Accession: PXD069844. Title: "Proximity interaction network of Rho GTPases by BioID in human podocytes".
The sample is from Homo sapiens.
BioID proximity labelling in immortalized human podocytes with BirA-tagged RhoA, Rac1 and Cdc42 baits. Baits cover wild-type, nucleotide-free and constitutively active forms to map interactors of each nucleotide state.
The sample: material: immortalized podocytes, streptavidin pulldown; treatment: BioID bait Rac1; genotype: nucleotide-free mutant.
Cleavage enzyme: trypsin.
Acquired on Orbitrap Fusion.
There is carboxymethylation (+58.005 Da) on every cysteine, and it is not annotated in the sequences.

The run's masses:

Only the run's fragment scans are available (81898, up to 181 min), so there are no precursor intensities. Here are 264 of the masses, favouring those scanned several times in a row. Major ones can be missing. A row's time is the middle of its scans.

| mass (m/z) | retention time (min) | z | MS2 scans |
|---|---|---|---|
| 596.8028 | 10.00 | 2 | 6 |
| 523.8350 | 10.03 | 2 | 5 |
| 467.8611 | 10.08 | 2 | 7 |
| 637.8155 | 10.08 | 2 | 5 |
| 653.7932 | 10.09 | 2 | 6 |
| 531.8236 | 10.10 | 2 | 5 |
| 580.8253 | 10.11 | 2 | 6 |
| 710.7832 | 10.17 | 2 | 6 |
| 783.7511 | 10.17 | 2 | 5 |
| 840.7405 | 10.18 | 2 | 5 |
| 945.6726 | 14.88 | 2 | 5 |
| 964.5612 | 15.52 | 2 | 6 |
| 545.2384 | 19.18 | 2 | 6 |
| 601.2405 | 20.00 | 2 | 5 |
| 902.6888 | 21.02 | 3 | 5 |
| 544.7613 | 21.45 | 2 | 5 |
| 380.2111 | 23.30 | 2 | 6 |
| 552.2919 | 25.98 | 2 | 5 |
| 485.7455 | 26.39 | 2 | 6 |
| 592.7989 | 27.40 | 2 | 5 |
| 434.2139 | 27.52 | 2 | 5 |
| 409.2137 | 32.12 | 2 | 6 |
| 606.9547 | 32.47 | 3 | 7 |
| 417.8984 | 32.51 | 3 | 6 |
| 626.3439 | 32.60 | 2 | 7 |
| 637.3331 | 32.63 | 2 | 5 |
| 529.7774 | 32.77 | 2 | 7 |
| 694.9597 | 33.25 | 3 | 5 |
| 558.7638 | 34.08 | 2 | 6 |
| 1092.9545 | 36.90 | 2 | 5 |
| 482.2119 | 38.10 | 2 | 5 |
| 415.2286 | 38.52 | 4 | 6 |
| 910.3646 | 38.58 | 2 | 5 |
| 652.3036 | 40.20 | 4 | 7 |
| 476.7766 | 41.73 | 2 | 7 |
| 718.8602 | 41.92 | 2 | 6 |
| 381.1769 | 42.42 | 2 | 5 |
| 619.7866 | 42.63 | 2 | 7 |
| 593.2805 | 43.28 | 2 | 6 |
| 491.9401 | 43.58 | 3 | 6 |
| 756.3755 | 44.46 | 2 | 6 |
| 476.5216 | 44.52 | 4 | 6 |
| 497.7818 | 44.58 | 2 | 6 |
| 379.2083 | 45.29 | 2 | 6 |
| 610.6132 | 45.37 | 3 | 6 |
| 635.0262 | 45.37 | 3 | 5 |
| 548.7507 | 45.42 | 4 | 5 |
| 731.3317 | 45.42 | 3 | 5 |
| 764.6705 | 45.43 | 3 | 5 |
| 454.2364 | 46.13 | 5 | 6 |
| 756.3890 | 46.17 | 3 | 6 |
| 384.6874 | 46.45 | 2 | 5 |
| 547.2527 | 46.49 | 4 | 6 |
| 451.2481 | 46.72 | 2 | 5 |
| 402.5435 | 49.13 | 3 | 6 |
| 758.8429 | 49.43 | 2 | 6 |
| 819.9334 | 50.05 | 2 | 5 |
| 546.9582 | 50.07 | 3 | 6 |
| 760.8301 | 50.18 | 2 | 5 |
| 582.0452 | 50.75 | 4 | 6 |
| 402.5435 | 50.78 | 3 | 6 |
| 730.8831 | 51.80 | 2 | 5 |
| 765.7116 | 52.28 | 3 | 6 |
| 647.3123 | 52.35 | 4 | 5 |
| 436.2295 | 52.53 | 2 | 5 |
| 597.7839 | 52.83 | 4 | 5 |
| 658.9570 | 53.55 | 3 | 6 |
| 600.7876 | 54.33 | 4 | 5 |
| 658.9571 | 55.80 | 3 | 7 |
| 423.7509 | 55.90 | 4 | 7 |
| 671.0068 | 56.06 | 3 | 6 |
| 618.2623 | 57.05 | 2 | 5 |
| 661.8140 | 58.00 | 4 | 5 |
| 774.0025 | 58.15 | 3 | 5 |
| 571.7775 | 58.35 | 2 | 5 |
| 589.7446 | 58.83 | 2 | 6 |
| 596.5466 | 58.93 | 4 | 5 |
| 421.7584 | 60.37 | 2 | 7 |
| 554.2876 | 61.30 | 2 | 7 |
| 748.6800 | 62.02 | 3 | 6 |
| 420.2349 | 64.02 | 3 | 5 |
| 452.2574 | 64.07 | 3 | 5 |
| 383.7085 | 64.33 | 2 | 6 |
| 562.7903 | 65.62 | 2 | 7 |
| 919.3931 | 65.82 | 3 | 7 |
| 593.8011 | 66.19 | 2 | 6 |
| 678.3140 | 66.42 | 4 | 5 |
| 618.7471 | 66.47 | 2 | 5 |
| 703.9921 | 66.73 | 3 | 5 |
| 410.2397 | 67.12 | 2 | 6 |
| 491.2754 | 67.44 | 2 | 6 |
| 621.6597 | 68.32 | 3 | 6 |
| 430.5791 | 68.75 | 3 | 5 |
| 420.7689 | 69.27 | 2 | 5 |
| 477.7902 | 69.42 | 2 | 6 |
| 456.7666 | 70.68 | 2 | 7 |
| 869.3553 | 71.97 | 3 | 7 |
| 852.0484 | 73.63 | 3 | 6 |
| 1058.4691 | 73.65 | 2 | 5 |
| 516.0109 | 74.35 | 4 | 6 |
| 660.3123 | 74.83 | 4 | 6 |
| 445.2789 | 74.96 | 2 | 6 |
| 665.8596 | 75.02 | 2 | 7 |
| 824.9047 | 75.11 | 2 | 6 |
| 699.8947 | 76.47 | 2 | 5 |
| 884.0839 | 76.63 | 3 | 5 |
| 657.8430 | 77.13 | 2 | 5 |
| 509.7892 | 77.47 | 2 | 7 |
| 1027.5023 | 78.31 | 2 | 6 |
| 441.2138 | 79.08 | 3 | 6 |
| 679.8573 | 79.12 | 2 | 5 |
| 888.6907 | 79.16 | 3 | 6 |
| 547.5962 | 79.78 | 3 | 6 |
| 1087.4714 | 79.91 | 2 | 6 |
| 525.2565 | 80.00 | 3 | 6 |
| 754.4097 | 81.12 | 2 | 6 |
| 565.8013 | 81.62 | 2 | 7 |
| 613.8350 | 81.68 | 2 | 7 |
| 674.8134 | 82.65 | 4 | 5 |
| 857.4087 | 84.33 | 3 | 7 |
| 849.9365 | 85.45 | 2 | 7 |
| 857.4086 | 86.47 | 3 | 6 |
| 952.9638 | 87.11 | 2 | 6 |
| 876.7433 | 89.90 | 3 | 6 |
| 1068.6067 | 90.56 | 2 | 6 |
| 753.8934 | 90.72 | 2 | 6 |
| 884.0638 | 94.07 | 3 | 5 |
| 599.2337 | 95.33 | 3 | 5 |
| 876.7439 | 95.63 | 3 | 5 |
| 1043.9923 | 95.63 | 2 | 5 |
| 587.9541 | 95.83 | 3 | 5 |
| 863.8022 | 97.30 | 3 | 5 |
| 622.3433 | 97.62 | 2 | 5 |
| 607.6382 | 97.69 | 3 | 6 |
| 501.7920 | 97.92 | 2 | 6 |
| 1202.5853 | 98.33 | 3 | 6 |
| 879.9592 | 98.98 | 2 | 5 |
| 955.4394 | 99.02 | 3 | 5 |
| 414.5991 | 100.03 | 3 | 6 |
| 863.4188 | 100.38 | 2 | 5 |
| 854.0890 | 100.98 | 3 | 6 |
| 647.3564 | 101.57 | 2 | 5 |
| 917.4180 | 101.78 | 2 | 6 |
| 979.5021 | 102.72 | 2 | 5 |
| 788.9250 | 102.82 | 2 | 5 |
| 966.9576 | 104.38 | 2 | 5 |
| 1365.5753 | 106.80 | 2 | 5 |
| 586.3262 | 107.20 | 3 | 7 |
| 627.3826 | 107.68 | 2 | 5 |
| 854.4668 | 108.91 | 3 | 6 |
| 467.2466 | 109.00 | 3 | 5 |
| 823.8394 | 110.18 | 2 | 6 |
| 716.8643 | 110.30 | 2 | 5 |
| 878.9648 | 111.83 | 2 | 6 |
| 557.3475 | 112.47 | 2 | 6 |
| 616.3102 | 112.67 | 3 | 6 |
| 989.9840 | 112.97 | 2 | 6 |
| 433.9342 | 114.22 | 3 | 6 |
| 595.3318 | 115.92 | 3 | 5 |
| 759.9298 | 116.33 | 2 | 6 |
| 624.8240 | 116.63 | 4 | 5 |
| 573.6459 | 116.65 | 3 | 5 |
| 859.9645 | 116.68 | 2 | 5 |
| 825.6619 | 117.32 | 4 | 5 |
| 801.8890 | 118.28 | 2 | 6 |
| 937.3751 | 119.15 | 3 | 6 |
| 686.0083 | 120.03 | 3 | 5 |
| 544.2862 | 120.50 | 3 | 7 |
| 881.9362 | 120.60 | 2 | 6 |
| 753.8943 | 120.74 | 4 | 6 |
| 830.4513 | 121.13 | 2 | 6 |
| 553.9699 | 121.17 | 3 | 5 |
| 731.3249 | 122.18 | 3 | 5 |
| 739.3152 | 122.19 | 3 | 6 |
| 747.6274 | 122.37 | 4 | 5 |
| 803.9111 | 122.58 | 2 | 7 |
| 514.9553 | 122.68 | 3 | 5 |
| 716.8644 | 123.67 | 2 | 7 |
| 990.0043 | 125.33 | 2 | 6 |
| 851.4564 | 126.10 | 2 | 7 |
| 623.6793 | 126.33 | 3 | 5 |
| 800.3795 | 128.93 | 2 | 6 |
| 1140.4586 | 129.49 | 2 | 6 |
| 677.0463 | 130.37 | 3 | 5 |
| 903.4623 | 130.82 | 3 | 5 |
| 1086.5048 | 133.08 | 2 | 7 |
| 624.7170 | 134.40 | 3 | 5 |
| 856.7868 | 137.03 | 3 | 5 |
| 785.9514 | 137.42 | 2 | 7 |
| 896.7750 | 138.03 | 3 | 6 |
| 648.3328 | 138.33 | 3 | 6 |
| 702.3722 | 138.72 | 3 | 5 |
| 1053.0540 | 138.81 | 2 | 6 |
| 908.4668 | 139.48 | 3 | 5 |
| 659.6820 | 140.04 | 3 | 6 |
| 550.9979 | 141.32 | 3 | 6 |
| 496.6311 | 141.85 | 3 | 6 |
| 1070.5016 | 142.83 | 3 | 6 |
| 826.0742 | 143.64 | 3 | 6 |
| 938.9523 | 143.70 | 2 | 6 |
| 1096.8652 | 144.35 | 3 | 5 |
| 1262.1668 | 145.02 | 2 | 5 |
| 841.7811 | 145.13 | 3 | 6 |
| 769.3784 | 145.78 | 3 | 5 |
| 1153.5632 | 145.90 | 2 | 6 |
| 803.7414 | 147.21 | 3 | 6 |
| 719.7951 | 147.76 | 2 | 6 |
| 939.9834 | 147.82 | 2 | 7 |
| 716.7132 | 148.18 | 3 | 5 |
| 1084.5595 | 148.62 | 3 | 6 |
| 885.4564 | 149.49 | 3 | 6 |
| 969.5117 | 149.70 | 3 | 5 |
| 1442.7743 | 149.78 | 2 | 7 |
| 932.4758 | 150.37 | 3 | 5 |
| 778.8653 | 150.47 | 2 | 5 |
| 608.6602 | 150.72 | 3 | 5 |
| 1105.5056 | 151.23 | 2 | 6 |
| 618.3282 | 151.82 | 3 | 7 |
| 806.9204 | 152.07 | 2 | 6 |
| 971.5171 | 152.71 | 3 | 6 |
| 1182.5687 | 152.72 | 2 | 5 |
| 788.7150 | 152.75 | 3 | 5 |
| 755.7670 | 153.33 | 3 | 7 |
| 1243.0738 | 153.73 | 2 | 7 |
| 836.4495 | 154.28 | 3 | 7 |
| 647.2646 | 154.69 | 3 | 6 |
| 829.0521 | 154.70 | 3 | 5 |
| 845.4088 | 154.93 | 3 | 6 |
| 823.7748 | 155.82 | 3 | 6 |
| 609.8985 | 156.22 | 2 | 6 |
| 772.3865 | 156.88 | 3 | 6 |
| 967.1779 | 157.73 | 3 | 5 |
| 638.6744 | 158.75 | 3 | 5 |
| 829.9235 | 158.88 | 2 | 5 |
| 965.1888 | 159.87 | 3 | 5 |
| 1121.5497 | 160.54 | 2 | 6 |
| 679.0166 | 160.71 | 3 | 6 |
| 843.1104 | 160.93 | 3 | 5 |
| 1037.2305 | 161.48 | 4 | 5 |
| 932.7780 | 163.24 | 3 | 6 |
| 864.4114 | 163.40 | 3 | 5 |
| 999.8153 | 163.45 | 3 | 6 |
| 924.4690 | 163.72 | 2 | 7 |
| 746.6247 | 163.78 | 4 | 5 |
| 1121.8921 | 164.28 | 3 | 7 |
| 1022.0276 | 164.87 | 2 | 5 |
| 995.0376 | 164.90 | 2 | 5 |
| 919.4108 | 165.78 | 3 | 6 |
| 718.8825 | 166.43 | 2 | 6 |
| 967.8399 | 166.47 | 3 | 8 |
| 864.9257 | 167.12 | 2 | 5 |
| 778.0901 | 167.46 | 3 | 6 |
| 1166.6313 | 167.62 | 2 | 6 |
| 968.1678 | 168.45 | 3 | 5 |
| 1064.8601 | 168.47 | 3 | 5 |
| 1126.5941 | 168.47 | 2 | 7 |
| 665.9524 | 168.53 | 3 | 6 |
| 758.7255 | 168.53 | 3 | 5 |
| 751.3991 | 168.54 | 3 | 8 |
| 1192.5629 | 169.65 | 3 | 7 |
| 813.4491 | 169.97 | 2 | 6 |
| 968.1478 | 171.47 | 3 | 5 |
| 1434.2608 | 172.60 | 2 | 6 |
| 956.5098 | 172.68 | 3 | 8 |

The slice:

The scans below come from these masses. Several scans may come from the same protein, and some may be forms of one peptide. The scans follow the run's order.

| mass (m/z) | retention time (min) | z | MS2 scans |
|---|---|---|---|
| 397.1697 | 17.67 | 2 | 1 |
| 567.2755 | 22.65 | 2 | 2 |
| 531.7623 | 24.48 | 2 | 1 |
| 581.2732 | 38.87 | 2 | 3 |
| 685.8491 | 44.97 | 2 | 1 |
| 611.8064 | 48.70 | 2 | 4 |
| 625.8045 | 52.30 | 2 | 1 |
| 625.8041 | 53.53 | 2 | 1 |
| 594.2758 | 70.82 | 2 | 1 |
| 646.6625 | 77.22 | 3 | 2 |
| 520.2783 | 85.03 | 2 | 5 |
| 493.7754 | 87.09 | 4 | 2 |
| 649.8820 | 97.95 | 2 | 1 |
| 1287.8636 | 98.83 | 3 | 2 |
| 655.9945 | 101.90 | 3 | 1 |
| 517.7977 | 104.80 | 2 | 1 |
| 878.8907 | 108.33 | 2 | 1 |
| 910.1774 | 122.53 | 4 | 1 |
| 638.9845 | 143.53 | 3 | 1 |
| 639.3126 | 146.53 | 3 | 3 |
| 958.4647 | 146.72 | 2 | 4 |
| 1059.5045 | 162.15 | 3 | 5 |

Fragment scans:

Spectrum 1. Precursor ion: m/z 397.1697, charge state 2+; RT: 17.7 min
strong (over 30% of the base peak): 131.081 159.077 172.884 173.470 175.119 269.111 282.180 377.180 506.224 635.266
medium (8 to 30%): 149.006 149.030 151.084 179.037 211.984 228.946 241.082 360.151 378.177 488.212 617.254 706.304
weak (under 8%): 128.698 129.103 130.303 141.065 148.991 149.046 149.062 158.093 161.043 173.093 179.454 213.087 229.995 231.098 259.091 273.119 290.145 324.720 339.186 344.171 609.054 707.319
Peak identities: y1 175.12 | y2 290.15 | y3 377.18 | y4 506.22 | y5 635.27 | y6 706.30 | b2 159.08 | y1-NH3 158.09 | y2-NH3 273.12 | y3-NH3 360.15 | y4-H2O 488.21 | y5-H2O 617.25 | b2-H2O 141.07 | a2 131.08 | internal EE-CO 231.10 | internal EE-H2O 241.08 | internal EE 259.09
Plausible peptides: {"SAEESDR": 0.99}

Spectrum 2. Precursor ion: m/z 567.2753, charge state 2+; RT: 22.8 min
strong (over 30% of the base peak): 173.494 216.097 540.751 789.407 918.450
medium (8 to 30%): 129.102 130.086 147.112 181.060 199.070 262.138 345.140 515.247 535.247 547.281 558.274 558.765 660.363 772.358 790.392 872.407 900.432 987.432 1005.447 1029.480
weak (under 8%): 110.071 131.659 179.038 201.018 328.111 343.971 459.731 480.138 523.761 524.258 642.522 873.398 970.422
Peak identities: y1 147.11 | y2 262.14 | y4 547.28 | y5 660.36 | y6 789.41 | y7 918.45 | y7++ 459.73 | y8++ 523.76 | b2 216.10 | b3 345.14 | b7 872.41 | b8 987.43 | y1-H2O 129.10 | y1-NH3 130.09 | y7-H2O 900.43 | y8-NH3 1029.48 | y8-NH3++ 515.25 | b2-NH3 199.07 | b3-NH3 328.11 | parent-NH3++ 558.77
Plausible peptides: {"SQEELREDK": 0.99}

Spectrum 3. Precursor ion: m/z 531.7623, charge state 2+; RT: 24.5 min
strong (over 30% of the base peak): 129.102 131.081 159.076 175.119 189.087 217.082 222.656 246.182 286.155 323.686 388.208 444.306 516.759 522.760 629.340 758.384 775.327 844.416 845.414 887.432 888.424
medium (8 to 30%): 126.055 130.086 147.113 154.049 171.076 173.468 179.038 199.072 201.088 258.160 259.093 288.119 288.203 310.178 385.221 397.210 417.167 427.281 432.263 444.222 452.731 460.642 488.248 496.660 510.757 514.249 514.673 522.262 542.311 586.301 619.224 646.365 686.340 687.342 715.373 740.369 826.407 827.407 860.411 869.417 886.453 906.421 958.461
Compared with scan 1, the neutral mass is about 269.19 Da heavier. Recurring here: that scan's b2 and y1. Shifted by that mass: that scan's y3 to 646.37 (y5 here).
Peak identities: y1 175.12 | y2 288.20 | y3 444.31 | y5 646.37 | y5++ 323.69 | y6++ 388.21 | y7++ 452.73 | y8++ 488.25 | b2 159.08 | b3 288.12 | b4 417.17 | b6 619.22 | b7 775.33 | y3-NH3 427.28 | y4-NH3 542.31 | y5-NH3 629.34 | y6-NH3 758.38 | y7-H2O 886.45 | y7-NH3 887.43 | y7-NH3++ 444.22 | y8-NH3 958.46 | a2 131.08 | parent-H2O++ 522.76 | internal ES-CO 189.09 | internal ES-H2O 199.07 | internal AE 201.09 | internal ES 217.08 | internal EE 259.09 | internal DRL 385.22
Plausible peptides: {"SAEESDRLR": 0.99}

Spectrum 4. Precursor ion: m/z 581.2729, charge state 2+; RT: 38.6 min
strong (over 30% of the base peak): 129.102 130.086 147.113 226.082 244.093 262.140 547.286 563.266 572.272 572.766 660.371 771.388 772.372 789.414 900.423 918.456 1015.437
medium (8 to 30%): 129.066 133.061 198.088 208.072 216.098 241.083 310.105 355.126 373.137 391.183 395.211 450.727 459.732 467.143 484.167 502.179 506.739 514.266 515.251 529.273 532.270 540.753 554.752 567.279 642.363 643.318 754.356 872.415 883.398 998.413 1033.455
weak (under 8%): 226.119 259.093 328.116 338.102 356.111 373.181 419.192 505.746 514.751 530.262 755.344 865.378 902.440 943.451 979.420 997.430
Relative to scan 2, the neutral mass is about 28.00 Da heavier. Recurring here: that scan's y1, y2, y4, y5, y6, y7 and y7++. Moved by the same mass: scan 2's b2 to 244.09, b3 to 373.14, b8 to 1015.44.
Peak identities: y1 147.11 | y2 262.14 | y3 391.18 | y4 547.29 | y5 660.37 | y6 789.41 | y6++ 395.21 | y7 918.46 | y7++ 459.73 | b2 244.09 | b3 373.14 | b4 502.18 | b8 1015.44 | y1-H2O 129.10 | y1-NH3 130.09 | y4-H2O 529.27 | y4-NH3 530.26 | y5-H2O 642.36 | y7-H2O++ 450.73 | y8-H2O++ 514.75 | y8-NH3++ 515.25 | b2-H2O 226.08 | b3-H2O 355.13 | b3-NH3 356.11 | b4-H2O 484.17 | b8-H2O 997.43 | b8-NH3 998.41 | a2 216.10 | parent-H2O++ 572.27 | parent-NH3++ 572.77 | internal EE-H2O 241.08 | internal EE 259.09 | internal LRED 514.27
Plausible peptides: {"[Formyl]-SQEELREDK": 0.90}

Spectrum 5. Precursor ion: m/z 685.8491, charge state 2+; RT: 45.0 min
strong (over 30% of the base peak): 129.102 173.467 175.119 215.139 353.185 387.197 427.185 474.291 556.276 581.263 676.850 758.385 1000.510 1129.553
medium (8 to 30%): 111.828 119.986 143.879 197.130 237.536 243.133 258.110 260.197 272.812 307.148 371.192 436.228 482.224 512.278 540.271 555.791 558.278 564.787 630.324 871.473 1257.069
Peak identities: y1 175.12 | y3 387.20 | y5 630.32 | y6 758.39 | y7 871.47 | y7++ 436.23 | y8 1000.51 | y9++ 564.79 | b2 243.13 | b3 371.19 | y5-NH3++ 307.15 | y9-H2O++ 555.79 | y9-NH3++ 556.28 | b3-H2O 353.19 | b4-H2O 482.22 | a2 215.14 | parent-H2O++ 676.85 | internal QE 258.11
Plausible peptides: {"EIQELQS[Formyl]KPDR": 0.85}

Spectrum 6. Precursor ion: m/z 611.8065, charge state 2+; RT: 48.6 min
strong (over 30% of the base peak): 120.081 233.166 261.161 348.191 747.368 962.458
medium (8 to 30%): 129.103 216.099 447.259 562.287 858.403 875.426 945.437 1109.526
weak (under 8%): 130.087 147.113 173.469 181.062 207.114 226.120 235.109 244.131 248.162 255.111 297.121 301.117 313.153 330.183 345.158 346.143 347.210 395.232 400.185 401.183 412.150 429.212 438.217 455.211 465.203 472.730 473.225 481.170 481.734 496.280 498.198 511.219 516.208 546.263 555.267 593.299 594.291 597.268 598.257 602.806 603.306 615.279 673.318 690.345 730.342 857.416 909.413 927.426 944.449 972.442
Peak identities: y1 147.11 | y4 447.26 | y5 562.29 | y6 690.35 | y7 747.37 | y8++ 438.22 | y9++ 481.73 | y10 1109.53 | y10++ 555.27 | b2 261.16 | b3 348.19 | b8 875.43 | b9 962.46 | y1-H2O 129.10 | y1-NH3 130.09 | y2-NH3 244.13 | y6-NH3 673.32 | y7-NH3 730.34 | y8-H2O++ 429.21 | y9-H2O++ 472.73 | y9-NH3++ 473.23 | y10-H2O++ 546.26 | b3-H2O 330.18 | b8-H2O 857.42 | b8-NH3 858.40 | b9-H2O 944.45 | b9-NH3 945.44 | a2 233.17 | parent-H2O++ 602.81 | internal FS-CO 207.11 | internal SQ 216.10 | internal FS 235.11 | internal GQD 301.12 | internal GQDV 400.19 | internal SQGQ 401.18 | imm F 120.08 | parent-H2O++ isotope 603.31
Plausible peptides: {"LFSQGQDVSNK": 0.99}

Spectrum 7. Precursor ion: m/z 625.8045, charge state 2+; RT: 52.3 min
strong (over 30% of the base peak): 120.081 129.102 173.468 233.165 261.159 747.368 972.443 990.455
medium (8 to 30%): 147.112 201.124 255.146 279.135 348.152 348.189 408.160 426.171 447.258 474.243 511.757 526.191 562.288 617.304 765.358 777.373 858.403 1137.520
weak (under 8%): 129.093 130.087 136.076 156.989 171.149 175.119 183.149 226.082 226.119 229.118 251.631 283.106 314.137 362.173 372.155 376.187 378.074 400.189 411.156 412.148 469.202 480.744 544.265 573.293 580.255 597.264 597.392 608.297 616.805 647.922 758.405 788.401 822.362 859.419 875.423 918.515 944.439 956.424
Against scan 6, this peptide measures about 28.00 Da heavier. The peaks in common include scan 6's b2, y1, y4, y5 and y7. Shifted by that mass: that scan's b3 to 376.19, b9 to 990.46, y10 to 1137.52.
Peak identities: y1 147.11 | y3 348.19 | y4 447.26 | y5 562.29 | y7 747.37 | y8 875.42 | y10 1137.52 | b2 261.16 | b3 376.19 | b9 990.46 | y1-H2O 129.10 | y1-NH3 130.09 | y5-H2O 544.27 | y8-NH3 858.40 | b9-H2O 972.44 | a2 233.17 | parent-H2O++ 616.81 | imm F 120.08
Plausible peptides: {"LFS[Formyl]QGQDVSNK": 0.90}

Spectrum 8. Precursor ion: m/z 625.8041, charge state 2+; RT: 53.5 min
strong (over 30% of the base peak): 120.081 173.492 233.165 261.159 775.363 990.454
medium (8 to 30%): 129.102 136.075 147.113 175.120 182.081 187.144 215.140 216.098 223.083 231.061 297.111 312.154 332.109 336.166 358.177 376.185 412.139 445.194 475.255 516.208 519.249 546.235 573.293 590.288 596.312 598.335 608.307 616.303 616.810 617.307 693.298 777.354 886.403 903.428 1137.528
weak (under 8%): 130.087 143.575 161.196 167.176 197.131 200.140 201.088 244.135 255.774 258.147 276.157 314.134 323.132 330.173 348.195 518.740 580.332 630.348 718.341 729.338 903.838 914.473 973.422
Same precursor as scan 7. A modification may sit on another residue here, which would move the fragments between the two sites. The peaks in common include that scan's b2, b9, y1 and y10.
Peak identities: y1 147.11 | y3 376.19 | y4 475.26 | y5 590.29 | y6 718.34 | y7 775.36 | y8 903.43 | y10 1137.53 | b2 261.16 | b3 348.20 | b9 990.45 | y1-H2O 129.10 | y1-NH3 130.09 | y2-NH3 244.14 | y3-H2O 358.18 | y8-NH3 886.40 | b9-NH3 973.42 | a2 233.17 | parent-H2O++ 616.81 | parent-NH3++ 617.31 | internal SQ 216.10 | imm F 120.08
Plausible peptides: {"LFSQGQDVS[Formyl]NK": 0.85}

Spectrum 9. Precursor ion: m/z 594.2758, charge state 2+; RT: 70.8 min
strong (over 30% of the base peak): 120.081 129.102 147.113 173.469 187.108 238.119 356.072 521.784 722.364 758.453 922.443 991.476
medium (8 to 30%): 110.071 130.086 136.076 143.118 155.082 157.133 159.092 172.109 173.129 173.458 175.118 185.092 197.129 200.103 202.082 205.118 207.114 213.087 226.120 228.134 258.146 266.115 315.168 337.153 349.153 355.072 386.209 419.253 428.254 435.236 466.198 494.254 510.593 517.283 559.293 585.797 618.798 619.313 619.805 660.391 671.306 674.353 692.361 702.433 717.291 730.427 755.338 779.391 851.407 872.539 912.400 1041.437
Peak identities: y1 147.11 | y6 722.36 | b4 466.20 | b8 912.40 | b9 1041.44 | y1-H2O 129.10 | y1-NH3 130.09 | y2-H2O 258.15 | imm H 110.07 | imm Y 136.08
Plausible peptides: {"QYSSHHTAEK": 0.90}

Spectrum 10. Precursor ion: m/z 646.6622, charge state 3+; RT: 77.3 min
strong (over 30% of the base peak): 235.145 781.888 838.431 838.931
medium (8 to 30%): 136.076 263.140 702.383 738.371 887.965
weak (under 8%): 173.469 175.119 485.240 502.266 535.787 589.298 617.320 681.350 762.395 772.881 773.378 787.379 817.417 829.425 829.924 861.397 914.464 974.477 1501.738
Peak identities: y1 175.12 | y4 502.27 | y5 589.30 | y6 702.38 | y7 817.42 | y8 914.46 | y9++ 535.79 | y10++ 617.32 | y11++ 681.35 | y12++ 738.37 | y13++ 781.89 | y14++ 838.43 | y15++ 887.97 | b2 263.14 | y4-NH3 485.24 | y13-H2O++ 772.88 | y13-NH3++ 773.38 | y14-H2O++ 829.43 | y14-NH3++ 829.92 | a2 235.15 | imm Y 136.08 | y14++ isotope 838.93
Plausible peptides: {"YVLSNQYRPDISPTER": 0.99}

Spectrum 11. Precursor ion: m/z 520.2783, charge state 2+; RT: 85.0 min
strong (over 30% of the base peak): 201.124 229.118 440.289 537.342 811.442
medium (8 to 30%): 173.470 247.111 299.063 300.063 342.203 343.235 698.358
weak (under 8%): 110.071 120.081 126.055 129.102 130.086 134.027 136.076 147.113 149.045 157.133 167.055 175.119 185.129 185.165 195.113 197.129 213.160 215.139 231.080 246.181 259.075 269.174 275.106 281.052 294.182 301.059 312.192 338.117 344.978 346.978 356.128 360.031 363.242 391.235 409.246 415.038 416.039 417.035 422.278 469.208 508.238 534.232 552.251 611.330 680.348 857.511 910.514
Peak identities: none made
Plausible peptides: unknown

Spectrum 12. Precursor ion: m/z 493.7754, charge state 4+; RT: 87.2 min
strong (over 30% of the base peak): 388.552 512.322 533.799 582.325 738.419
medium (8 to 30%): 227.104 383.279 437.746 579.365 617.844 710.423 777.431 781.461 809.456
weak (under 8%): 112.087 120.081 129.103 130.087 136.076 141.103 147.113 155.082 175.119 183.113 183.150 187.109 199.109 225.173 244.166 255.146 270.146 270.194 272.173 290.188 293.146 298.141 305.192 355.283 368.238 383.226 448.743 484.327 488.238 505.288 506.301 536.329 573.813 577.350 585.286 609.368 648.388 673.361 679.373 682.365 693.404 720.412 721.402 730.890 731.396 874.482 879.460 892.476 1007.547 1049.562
Peak identities: y1 175.12 | y2 272.17 | y5 579.37 | y5++ 290.19 | y6++ 368.24 | y7++ 448.74 | y8++ 505.29 | y9++ 533.80 | y10++ 582.33 | y10+++ 388.55 | y11++ 617.84 | y12++ 682.37 | y13++ 730.89 | b2 270.19 | b3 383.28 | b4 512.32 | b5++ 305.19 | b6 738.42 | b7 809.46 | y2-NH3 255.15 | y7-NH3 879.46 | y9-NH3 1049.56 | y10-NH3++ 573.81 | y12-H2O++ 673.36 | b6-H2O 720.41 | a3 355.28 | a4 484.33 | a6 710.42 | a7 781.46 | internal PG 155.08 | internal EP-CO 199.11 | internal EP 227.10 | internal PEA 298.14 | internal PGLCR 585.29 | imm R-NH3 112.09 | y13++ isotope 731.40
Plausible peptides: {"RLLEPEAPGLCRPPLPR": 0.99}

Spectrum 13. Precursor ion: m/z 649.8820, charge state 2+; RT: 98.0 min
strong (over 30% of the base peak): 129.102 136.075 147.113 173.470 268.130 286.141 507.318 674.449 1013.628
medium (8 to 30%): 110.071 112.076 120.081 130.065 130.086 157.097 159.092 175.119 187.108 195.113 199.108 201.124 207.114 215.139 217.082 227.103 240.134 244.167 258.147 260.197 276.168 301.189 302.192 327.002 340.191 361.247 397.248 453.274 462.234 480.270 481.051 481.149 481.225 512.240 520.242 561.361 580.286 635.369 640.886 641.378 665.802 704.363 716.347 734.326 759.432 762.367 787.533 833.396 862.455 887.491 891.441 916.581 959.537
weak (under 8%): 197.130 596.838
Peak identities: y1 147.11 | y2 260.20 | y3 361.25 | y5 561.36 | y6 674.45 | y7 787.53 | y8 916.58 | y9 1013.63 | y9++ 507.32 | b1 157.10 | b2 286.14 | b4 512.24 | y1-NH3 130.09 | b2-H2O 268.13 | a1 129.10 | a2 258.15 | parent-H2O++ 640.89 | parent-NH3++ 641.38 | internal IT-H2O 197.13 | internal EP-CO 199.11 | internal TV 201.12 | internal IT 215.14 | internal EP 227.10 | internal PEII 453.27
Plausible peptides: {"[Formyl]-KEPEIITVTLK": 0.75, "K[Formyl]EPEIITVTLK": 0.15}
Localization is not certain.

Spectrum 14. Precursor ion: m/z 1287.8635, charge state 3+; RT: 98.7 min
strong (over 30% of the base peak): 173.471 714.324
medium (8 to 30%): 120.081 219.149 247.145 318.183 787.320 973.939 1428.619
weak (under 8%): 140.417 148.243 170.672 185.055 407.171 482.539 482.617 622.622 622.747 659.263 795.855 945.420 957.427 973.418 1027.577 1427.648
Peak identities: y3 407.17 | y5 659.26 | y7 787.32 | y9 957.43 | y15 1427.65 | y15++ 714.32 | y16++ 795.86 | y20++ 973.42 | b2 247.15 | b3 318.18 | a2 219.15 | imm F 120.08
Plausible peptides: {"FVAYNEEEEEEDCSLAGPNSYPGSTGAAVGAHDACR": 0.90}

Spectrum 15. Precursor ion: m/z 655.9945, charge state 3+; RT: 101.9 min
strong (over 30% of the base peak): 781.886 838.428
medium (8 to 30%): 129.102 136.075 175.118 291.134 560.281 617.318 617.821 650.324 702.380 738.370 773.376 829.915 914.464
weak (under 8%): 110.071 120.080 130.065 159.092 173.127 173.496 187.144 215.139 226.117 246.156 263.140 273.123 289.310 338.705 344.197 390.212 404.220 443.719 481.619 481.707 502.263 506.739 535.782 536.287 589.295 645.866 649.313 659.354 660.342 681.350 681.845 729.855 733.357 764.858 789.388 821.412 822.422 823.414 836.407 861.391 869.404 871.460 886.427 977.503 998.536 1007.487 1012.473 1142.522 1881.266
Compared with scan 10, this peptide measures about 28.00 Da heavier. The peaks in common include that scan's y6, y8, y9++, y10++, y11++, y12++, y13++ and y14++. Shifted by that mass: that scan's b2 to 291.13.
Peak identities: y1 175.12 | y4 502.26 | y5 589.30 | y6 702.38 | y8 914.46 | y9++ 535.78 | y10++ 617.32 | y11++ 681.35 | y12++ 738.37 | y13++ 781.89 | y14++ 838.43 | b2 291.13 | b3 404.22 | b6 733.36 | y12-NH3++ 729.86 | y13-NH3++ 773.38 | y14-NH3++ 829.92 | b2-H2O 273.12 | a2 263.14 | parent-NH3+++ 650.32 | imm Y 136.08 | y10++ isotope 617.82 | y11++ isotope 681.85
Plausible peptides: {"[Formyl]-YVLSNQYRPDISPTER": 0.80}

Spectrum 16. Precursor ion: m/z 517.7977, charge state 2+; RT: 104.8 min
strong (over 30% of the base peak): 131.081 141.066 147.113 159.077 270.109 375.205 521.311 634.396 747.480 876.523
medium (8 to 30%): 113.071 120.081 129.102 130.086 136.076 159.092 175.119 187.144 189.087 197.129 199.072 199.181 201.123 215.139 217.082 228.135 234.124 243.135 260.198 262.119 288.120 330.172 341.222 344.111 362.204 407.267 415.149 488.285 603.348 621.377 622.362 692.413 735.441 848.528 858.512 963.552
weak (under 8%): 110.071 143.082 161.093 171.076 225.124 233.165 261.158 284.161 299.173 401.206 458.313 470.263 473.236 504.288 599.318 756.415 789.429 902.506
Peak identities: y1 147.11 | y2 260.20 | y3 407.27 | y4 521.31 | y4++ 261.16 | y5 634.40 | y6 747.48 | y7 876.52 | y8 963.55 | b2 159.08 | b3 288.12 | b4 401.21 | y1-H2O 129.10 | y1-NH3 130.09 | y4-NH3 504.29 | y7-H2O 858.51 | b2-H2O 141.07 | b3-H2O 270.11 | a2 131.08 | internal SE-CO 189.09 | internal SE-H2O 199.07 | internal EL-CO 215.14 | internal SE 217.08 | internal EL-H2O 225.12 | internal LN 228.14 | internal NF-CO 234.12 | internal EL 243.14 | internal NF 262.12 | internal LLN 341.22 | internal LNF 375.21 | internal ELLN 470.26 | internal LLNF 488.29 | imm F 120.08
Plausible peptides: {"ASELLNFIK": 0.99}

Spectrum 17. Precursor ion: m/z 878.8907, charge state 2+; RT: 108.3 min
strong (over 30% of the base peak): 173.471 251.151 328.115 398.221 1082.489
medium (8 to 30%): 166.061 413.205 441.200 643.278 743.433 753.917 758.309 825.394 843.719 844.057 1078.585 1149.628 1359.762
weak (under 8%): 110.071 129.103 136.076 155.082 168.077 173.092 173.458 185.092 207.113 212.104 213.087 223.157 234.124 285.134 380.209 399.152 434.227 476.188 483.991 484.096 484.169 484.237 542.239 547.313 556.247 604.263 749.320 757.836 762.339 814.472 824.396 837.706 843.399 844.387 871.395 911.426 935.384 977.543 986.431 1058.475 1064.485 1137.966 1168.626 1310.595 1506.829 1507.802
Peak identities: y4 556.25 | y5 643.28 | y6 758.31 | y7 871.40 | y9 1082.49 | y11 1310.60 | y1-H2O 129.10 | y9-H2O 1064.49 | a2 207.11 | imm Y 136.08
Plausible peptides: {"YAPDDIPNIN[Deamidated]STCFK": 0.90}

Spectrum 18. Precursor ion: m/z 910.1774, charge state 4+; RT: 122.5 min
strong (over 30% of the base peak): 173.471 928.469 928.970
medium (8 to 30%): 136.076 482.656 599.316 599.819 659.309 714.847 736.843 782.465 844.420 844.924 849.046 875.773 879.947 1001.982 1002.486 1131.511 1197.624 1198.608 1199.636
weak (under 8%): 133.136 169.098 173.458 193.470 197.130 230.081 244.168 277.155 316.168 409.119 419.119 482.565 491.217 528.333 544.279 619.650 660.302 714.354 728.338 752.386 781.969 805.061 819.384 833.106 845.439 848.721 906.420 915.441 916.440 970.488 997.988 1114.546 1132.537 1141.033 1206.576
Peak identities: y2 244.17 | y4 528.33 | y10 1197.62 | y10++ 599.32 | y12++ 714.35 | y14++ 844.42 | y15++ 879.95 | y16++ 928.47 | y17++ 1001.98 | b2 277.16 | b7 915.44 | b8 1002.49 | b9 1131.51 | b12++ 736.84 | b12-NH3++ 728.34 | internal PAF 316.17 | internal FLDD 491.22 | internal PAFLD 544.28 | internal PAFLDD 659.31 | imm Y 136.08 | y10++ isotope 599.82 | y14++ isotope 844.92 | b7 isotope 916.44 | y16++ isotope 928.97
Plausible peptides: {"YLVHCLQSELNNYM[Oxidation]PAFLDDPEENSLQRPK": 0.90}

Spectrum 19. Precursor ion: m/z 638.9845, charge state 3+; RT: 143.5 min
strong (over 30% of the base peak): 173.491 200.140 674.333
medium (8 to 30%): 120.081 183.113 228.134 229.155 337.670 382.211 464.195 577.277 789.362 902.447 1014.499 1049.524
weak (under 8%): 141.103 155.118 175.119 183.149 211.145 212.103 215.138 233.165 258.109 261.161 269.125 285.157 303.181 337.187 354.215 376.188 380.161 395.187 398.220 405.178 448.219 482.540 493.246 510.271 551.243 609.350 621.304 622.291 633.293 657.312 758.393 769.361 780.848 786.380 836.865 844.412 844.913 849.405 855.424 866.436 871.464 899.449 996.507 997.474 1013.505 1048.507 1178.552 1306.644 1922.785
Peak identities: y1 175.12 | y2 303.18 | y3 464.20 | y4 577.28 | y5 674.33 | y5++ 337.67 | y6 789.36 | y6++ 395.19 | y7 902.45 | y8 1049.52 | y9 1178.55 | y14++ 844.41 | b2 228.13 | b6 609.35 | b8 866.44 | b9 1013.51 | y5-NH3 657.31 | b8-NH3 849.41 | a2 200.14 | internal IP-CO 183.15 | internal IP 211.15 | internal PN 212.10 | internal FL-CO 233.17 | internal QE 258.11 | internal FL 261.16 | internal PNG 269.13 | internal NGL 285.16 | internal FLD 376.19 | internal IPNG 382.21 | internal QEF 405.18 | internal PNGLQ 510.27 | imm F 120.08 | y14++ isotope 844.91
Plausible peptides: {"NIPNGLQEFLDPLCQR": 0.99}

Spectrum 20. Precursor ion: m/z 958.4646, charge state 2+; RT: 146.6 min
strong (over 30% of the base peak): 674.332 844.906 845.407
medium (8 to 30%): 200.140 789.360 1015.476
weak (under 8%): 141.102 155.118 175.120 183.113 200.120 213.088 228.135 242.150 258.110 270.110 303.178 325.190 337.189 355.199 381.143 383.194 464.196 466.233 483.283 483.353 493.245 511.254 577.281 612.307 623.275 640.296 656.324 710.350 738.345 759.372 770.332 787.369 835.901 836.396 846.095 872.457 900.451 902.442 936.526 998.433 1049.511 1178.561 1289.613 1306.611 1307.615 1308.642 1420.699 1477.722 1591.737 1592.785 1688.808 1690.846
Relative to scan 19, the neutral mass is about 0.98 Da heavier. Recurring here: scan 19's y2, y3, y4, y5, y6, y7, y8 and y9. Moved by the same mass, divided by the ion's charge: scan 19's y14++ to 844.91.
Peak identities: y1 175.12 | y2 303.18 | y3 464.20 | y4 577.28 | y5 674.33 | y6 789.36 | y7 902.44 | y8 1049.51 | y9 1178.56 | y10 1306.61 | y11++ 710.35 | y13 1591.74 | y14 1688.81 | y14++ 844.91 | b2 228.14 | b3 325.19 | y13-H2O++ 787.37 | y14-H2O++ 835.90 | y14-NH3++ 836.40 | a2 200.14 | internal PN[Deamidated] 213.09 | internal LQ 242.15 | internal QE 258.11 | internal PN[Deamidated]G 270.11 | internal IPN[Deamidated]G 383.19 | internal PN[Deamidated]GLQ 511.25 | internal PN[Deamidated]GLQE 640.30 | y14++ isotope 845.41 | y10 isotope 1307.62
Plausible peptides: {"NIPN[Deamidated]GLQEFLDPLCQR": 0.50, "NIPNGLQ[Deamidated]EFLDPLCQR": 0.45}
Localization is not certain.

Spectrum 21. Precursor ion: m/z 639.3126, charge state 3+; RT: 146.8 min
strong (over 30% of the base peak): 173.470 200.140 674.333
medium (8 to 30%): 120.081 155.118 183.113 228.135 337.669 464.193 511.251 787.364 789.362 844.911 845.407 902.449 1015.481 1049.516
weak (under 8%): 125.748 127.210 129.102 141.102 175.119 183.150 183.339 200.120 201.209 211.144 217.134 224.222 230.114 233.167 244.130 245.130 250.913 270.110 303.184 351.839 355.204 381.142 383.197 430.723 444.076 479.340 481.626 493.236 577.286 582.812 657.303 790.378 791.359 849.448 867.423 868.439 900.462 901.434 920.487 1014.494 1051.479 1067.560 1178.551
Against scan 19, this peptide measures about 0.98 Da heavier. Recurring here: scan 19's y3, y4, y5, y5++, y6, y7, y8 and y9. Moved by the same mass, divided by the ion's charge: that scan's b8 to 867.42, b9 to 1014.49, y14++ to 844.91.
Peak identities: y1 175.12 | y3 464.19 | y4 577.29 | y5 674.33 | y5++ 337.67 | y6 789.36 | y7 902.45 | y8 1049.52 | y9 1178.55 | y14++ 844.91 | y15++ 901.43 | b2 228.14 | b8 867.42 | b9 1014.49 | y5-NH3 657.30 | y13-H2O++ 787.36 | a2 200.14 | internal IP-CO 183.15 | internal IP 211.14 | internal PN[Deamidated]G 270.11 | internal IPN[Deamidated]G 383.20 | internal PN[Deamidated]GLQ 511.25 | imm F 120.08 | y14++ isotope 845.41
Plausible peptides: {"NIPN[Deamidated]GLQEFLDPLCQR": 0.95}

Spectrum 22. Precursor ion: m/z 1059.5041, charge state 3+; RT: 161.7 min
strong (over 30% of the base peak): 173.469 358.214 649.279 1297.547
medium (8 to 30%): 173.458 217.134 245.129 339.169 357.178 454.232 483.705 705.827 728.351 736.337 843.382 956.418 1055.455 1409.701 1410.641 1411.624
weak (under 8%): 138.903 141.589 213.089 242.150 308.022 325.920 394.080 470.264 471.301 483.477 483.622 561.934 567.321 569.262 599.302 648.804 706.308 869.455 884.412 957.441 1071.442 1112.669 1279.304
Peak identities: y6 736.34 | y8 956.42 | y9 1071.44 | y11 1297.55 | y11++ 649.28 | y12 1410.64 | y12++ 705.83 | y15++ 884.41 | b3 357.18 | b4 470.26 | b5 599.30 | b6 728.35 | b7 843.38 | b9 1055.46 | b12 1409.70 | b3-H2O 339.17 | internal DP 213.09 | internal PF-CO 217.13 | internal QL 242.15 | internal PF 245.13 | internal LPF 358.21 | internal PDLQ 454.23 | internal LPFL 471.30 | internal PDLQL 567.32
Plausible peptides: {"EVQLEEDPDLQLPFLLPEDGYSCDVVR": 0.90}

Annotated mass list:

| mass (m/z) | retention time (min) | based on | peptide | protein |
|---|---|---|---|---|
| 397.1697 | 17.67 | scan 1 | SAEESDR | AFDN |
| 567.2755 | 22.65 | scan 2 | SQEELREDK | AFDN |
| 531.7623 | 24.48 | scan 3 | SAEESDRLR | AFDN |
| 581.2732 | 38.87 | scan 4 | [Formyl]-SQEELREDK | AFDN |
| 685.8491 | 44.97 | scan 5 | EIQELQS[Formyl]KPDR | AFDN |
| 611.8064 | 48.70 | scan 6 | LFSQGQDVSNK | AFDN |
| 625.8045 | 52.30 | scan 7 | LFS[Formyl]QGQDVSNK | AFDN |
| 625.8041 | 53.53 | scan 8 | LFSQGQDVS[Formyl]NK | AFDN |
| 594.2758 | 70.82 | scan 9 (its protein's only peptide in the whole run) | QYSSHHTAEK | CHGB (rests on one peptide) |
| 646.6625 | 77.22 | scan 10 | YVLSNQYRPDISPTER | AFDN |
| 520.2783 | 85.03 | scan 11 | unknown | - |
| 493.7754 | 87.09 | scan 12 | RLLEPEAPGLCRPPLPR | AFDN |
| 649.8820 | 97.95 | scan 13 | [Formyl]-KEPEIITVTLK (site uncertain) | AFDN |
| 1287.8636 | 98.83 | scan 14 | FVAYNEEEEEEDCSLAGPNSYPGSTGAAVGAHDACR | AFDN |
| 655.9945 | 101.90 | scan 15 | [Formyl]-YVLSNQYRPDISPTER (uncertain) | AFDN, if the peptide is right |
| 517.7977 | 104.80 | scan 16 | ASELLNFIK | AFDN |
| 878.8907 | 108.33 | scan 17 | YAPDDIPNIN[Deamidated]STCFK | AFDN |
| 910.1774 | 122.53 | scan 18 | YLVHCLQSELNNYM[Oxidation]PAFLDDPEENSLQRPK | AFDN |
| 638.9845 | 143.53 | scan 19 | NIPNGLQEFLDPLCQR | AFDN |
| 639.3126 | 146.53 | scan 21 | NIPN[Deamidated]GLQEFLDPLCQR | AFDN |
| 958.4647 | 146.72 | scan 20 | NIPN[Deamidated]GLQEFLDPLCQR (site uncertain) | AFDN |
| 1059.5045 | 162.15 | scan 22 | EVQLEEDPDLQLPFLLPEDGYSCDVVR | AFDN |

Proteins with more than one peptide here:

- Scans 1, 2, 3, 4, 5, 6, 7, 8, 10, 12, 13, 14, 16, 17, 18, 19, 20, 21 and 22: 14 peptides of Afadin (AFDN, P55196). These scans cover residues 644-659, 695-703, 729-758, 858-872, 920-962, 1003-1013, 1275-1283, 1539-1558, 1674-1690, 1730-1765 and 1797-1807 of its 1824 residues. Scan 15 may belong here too.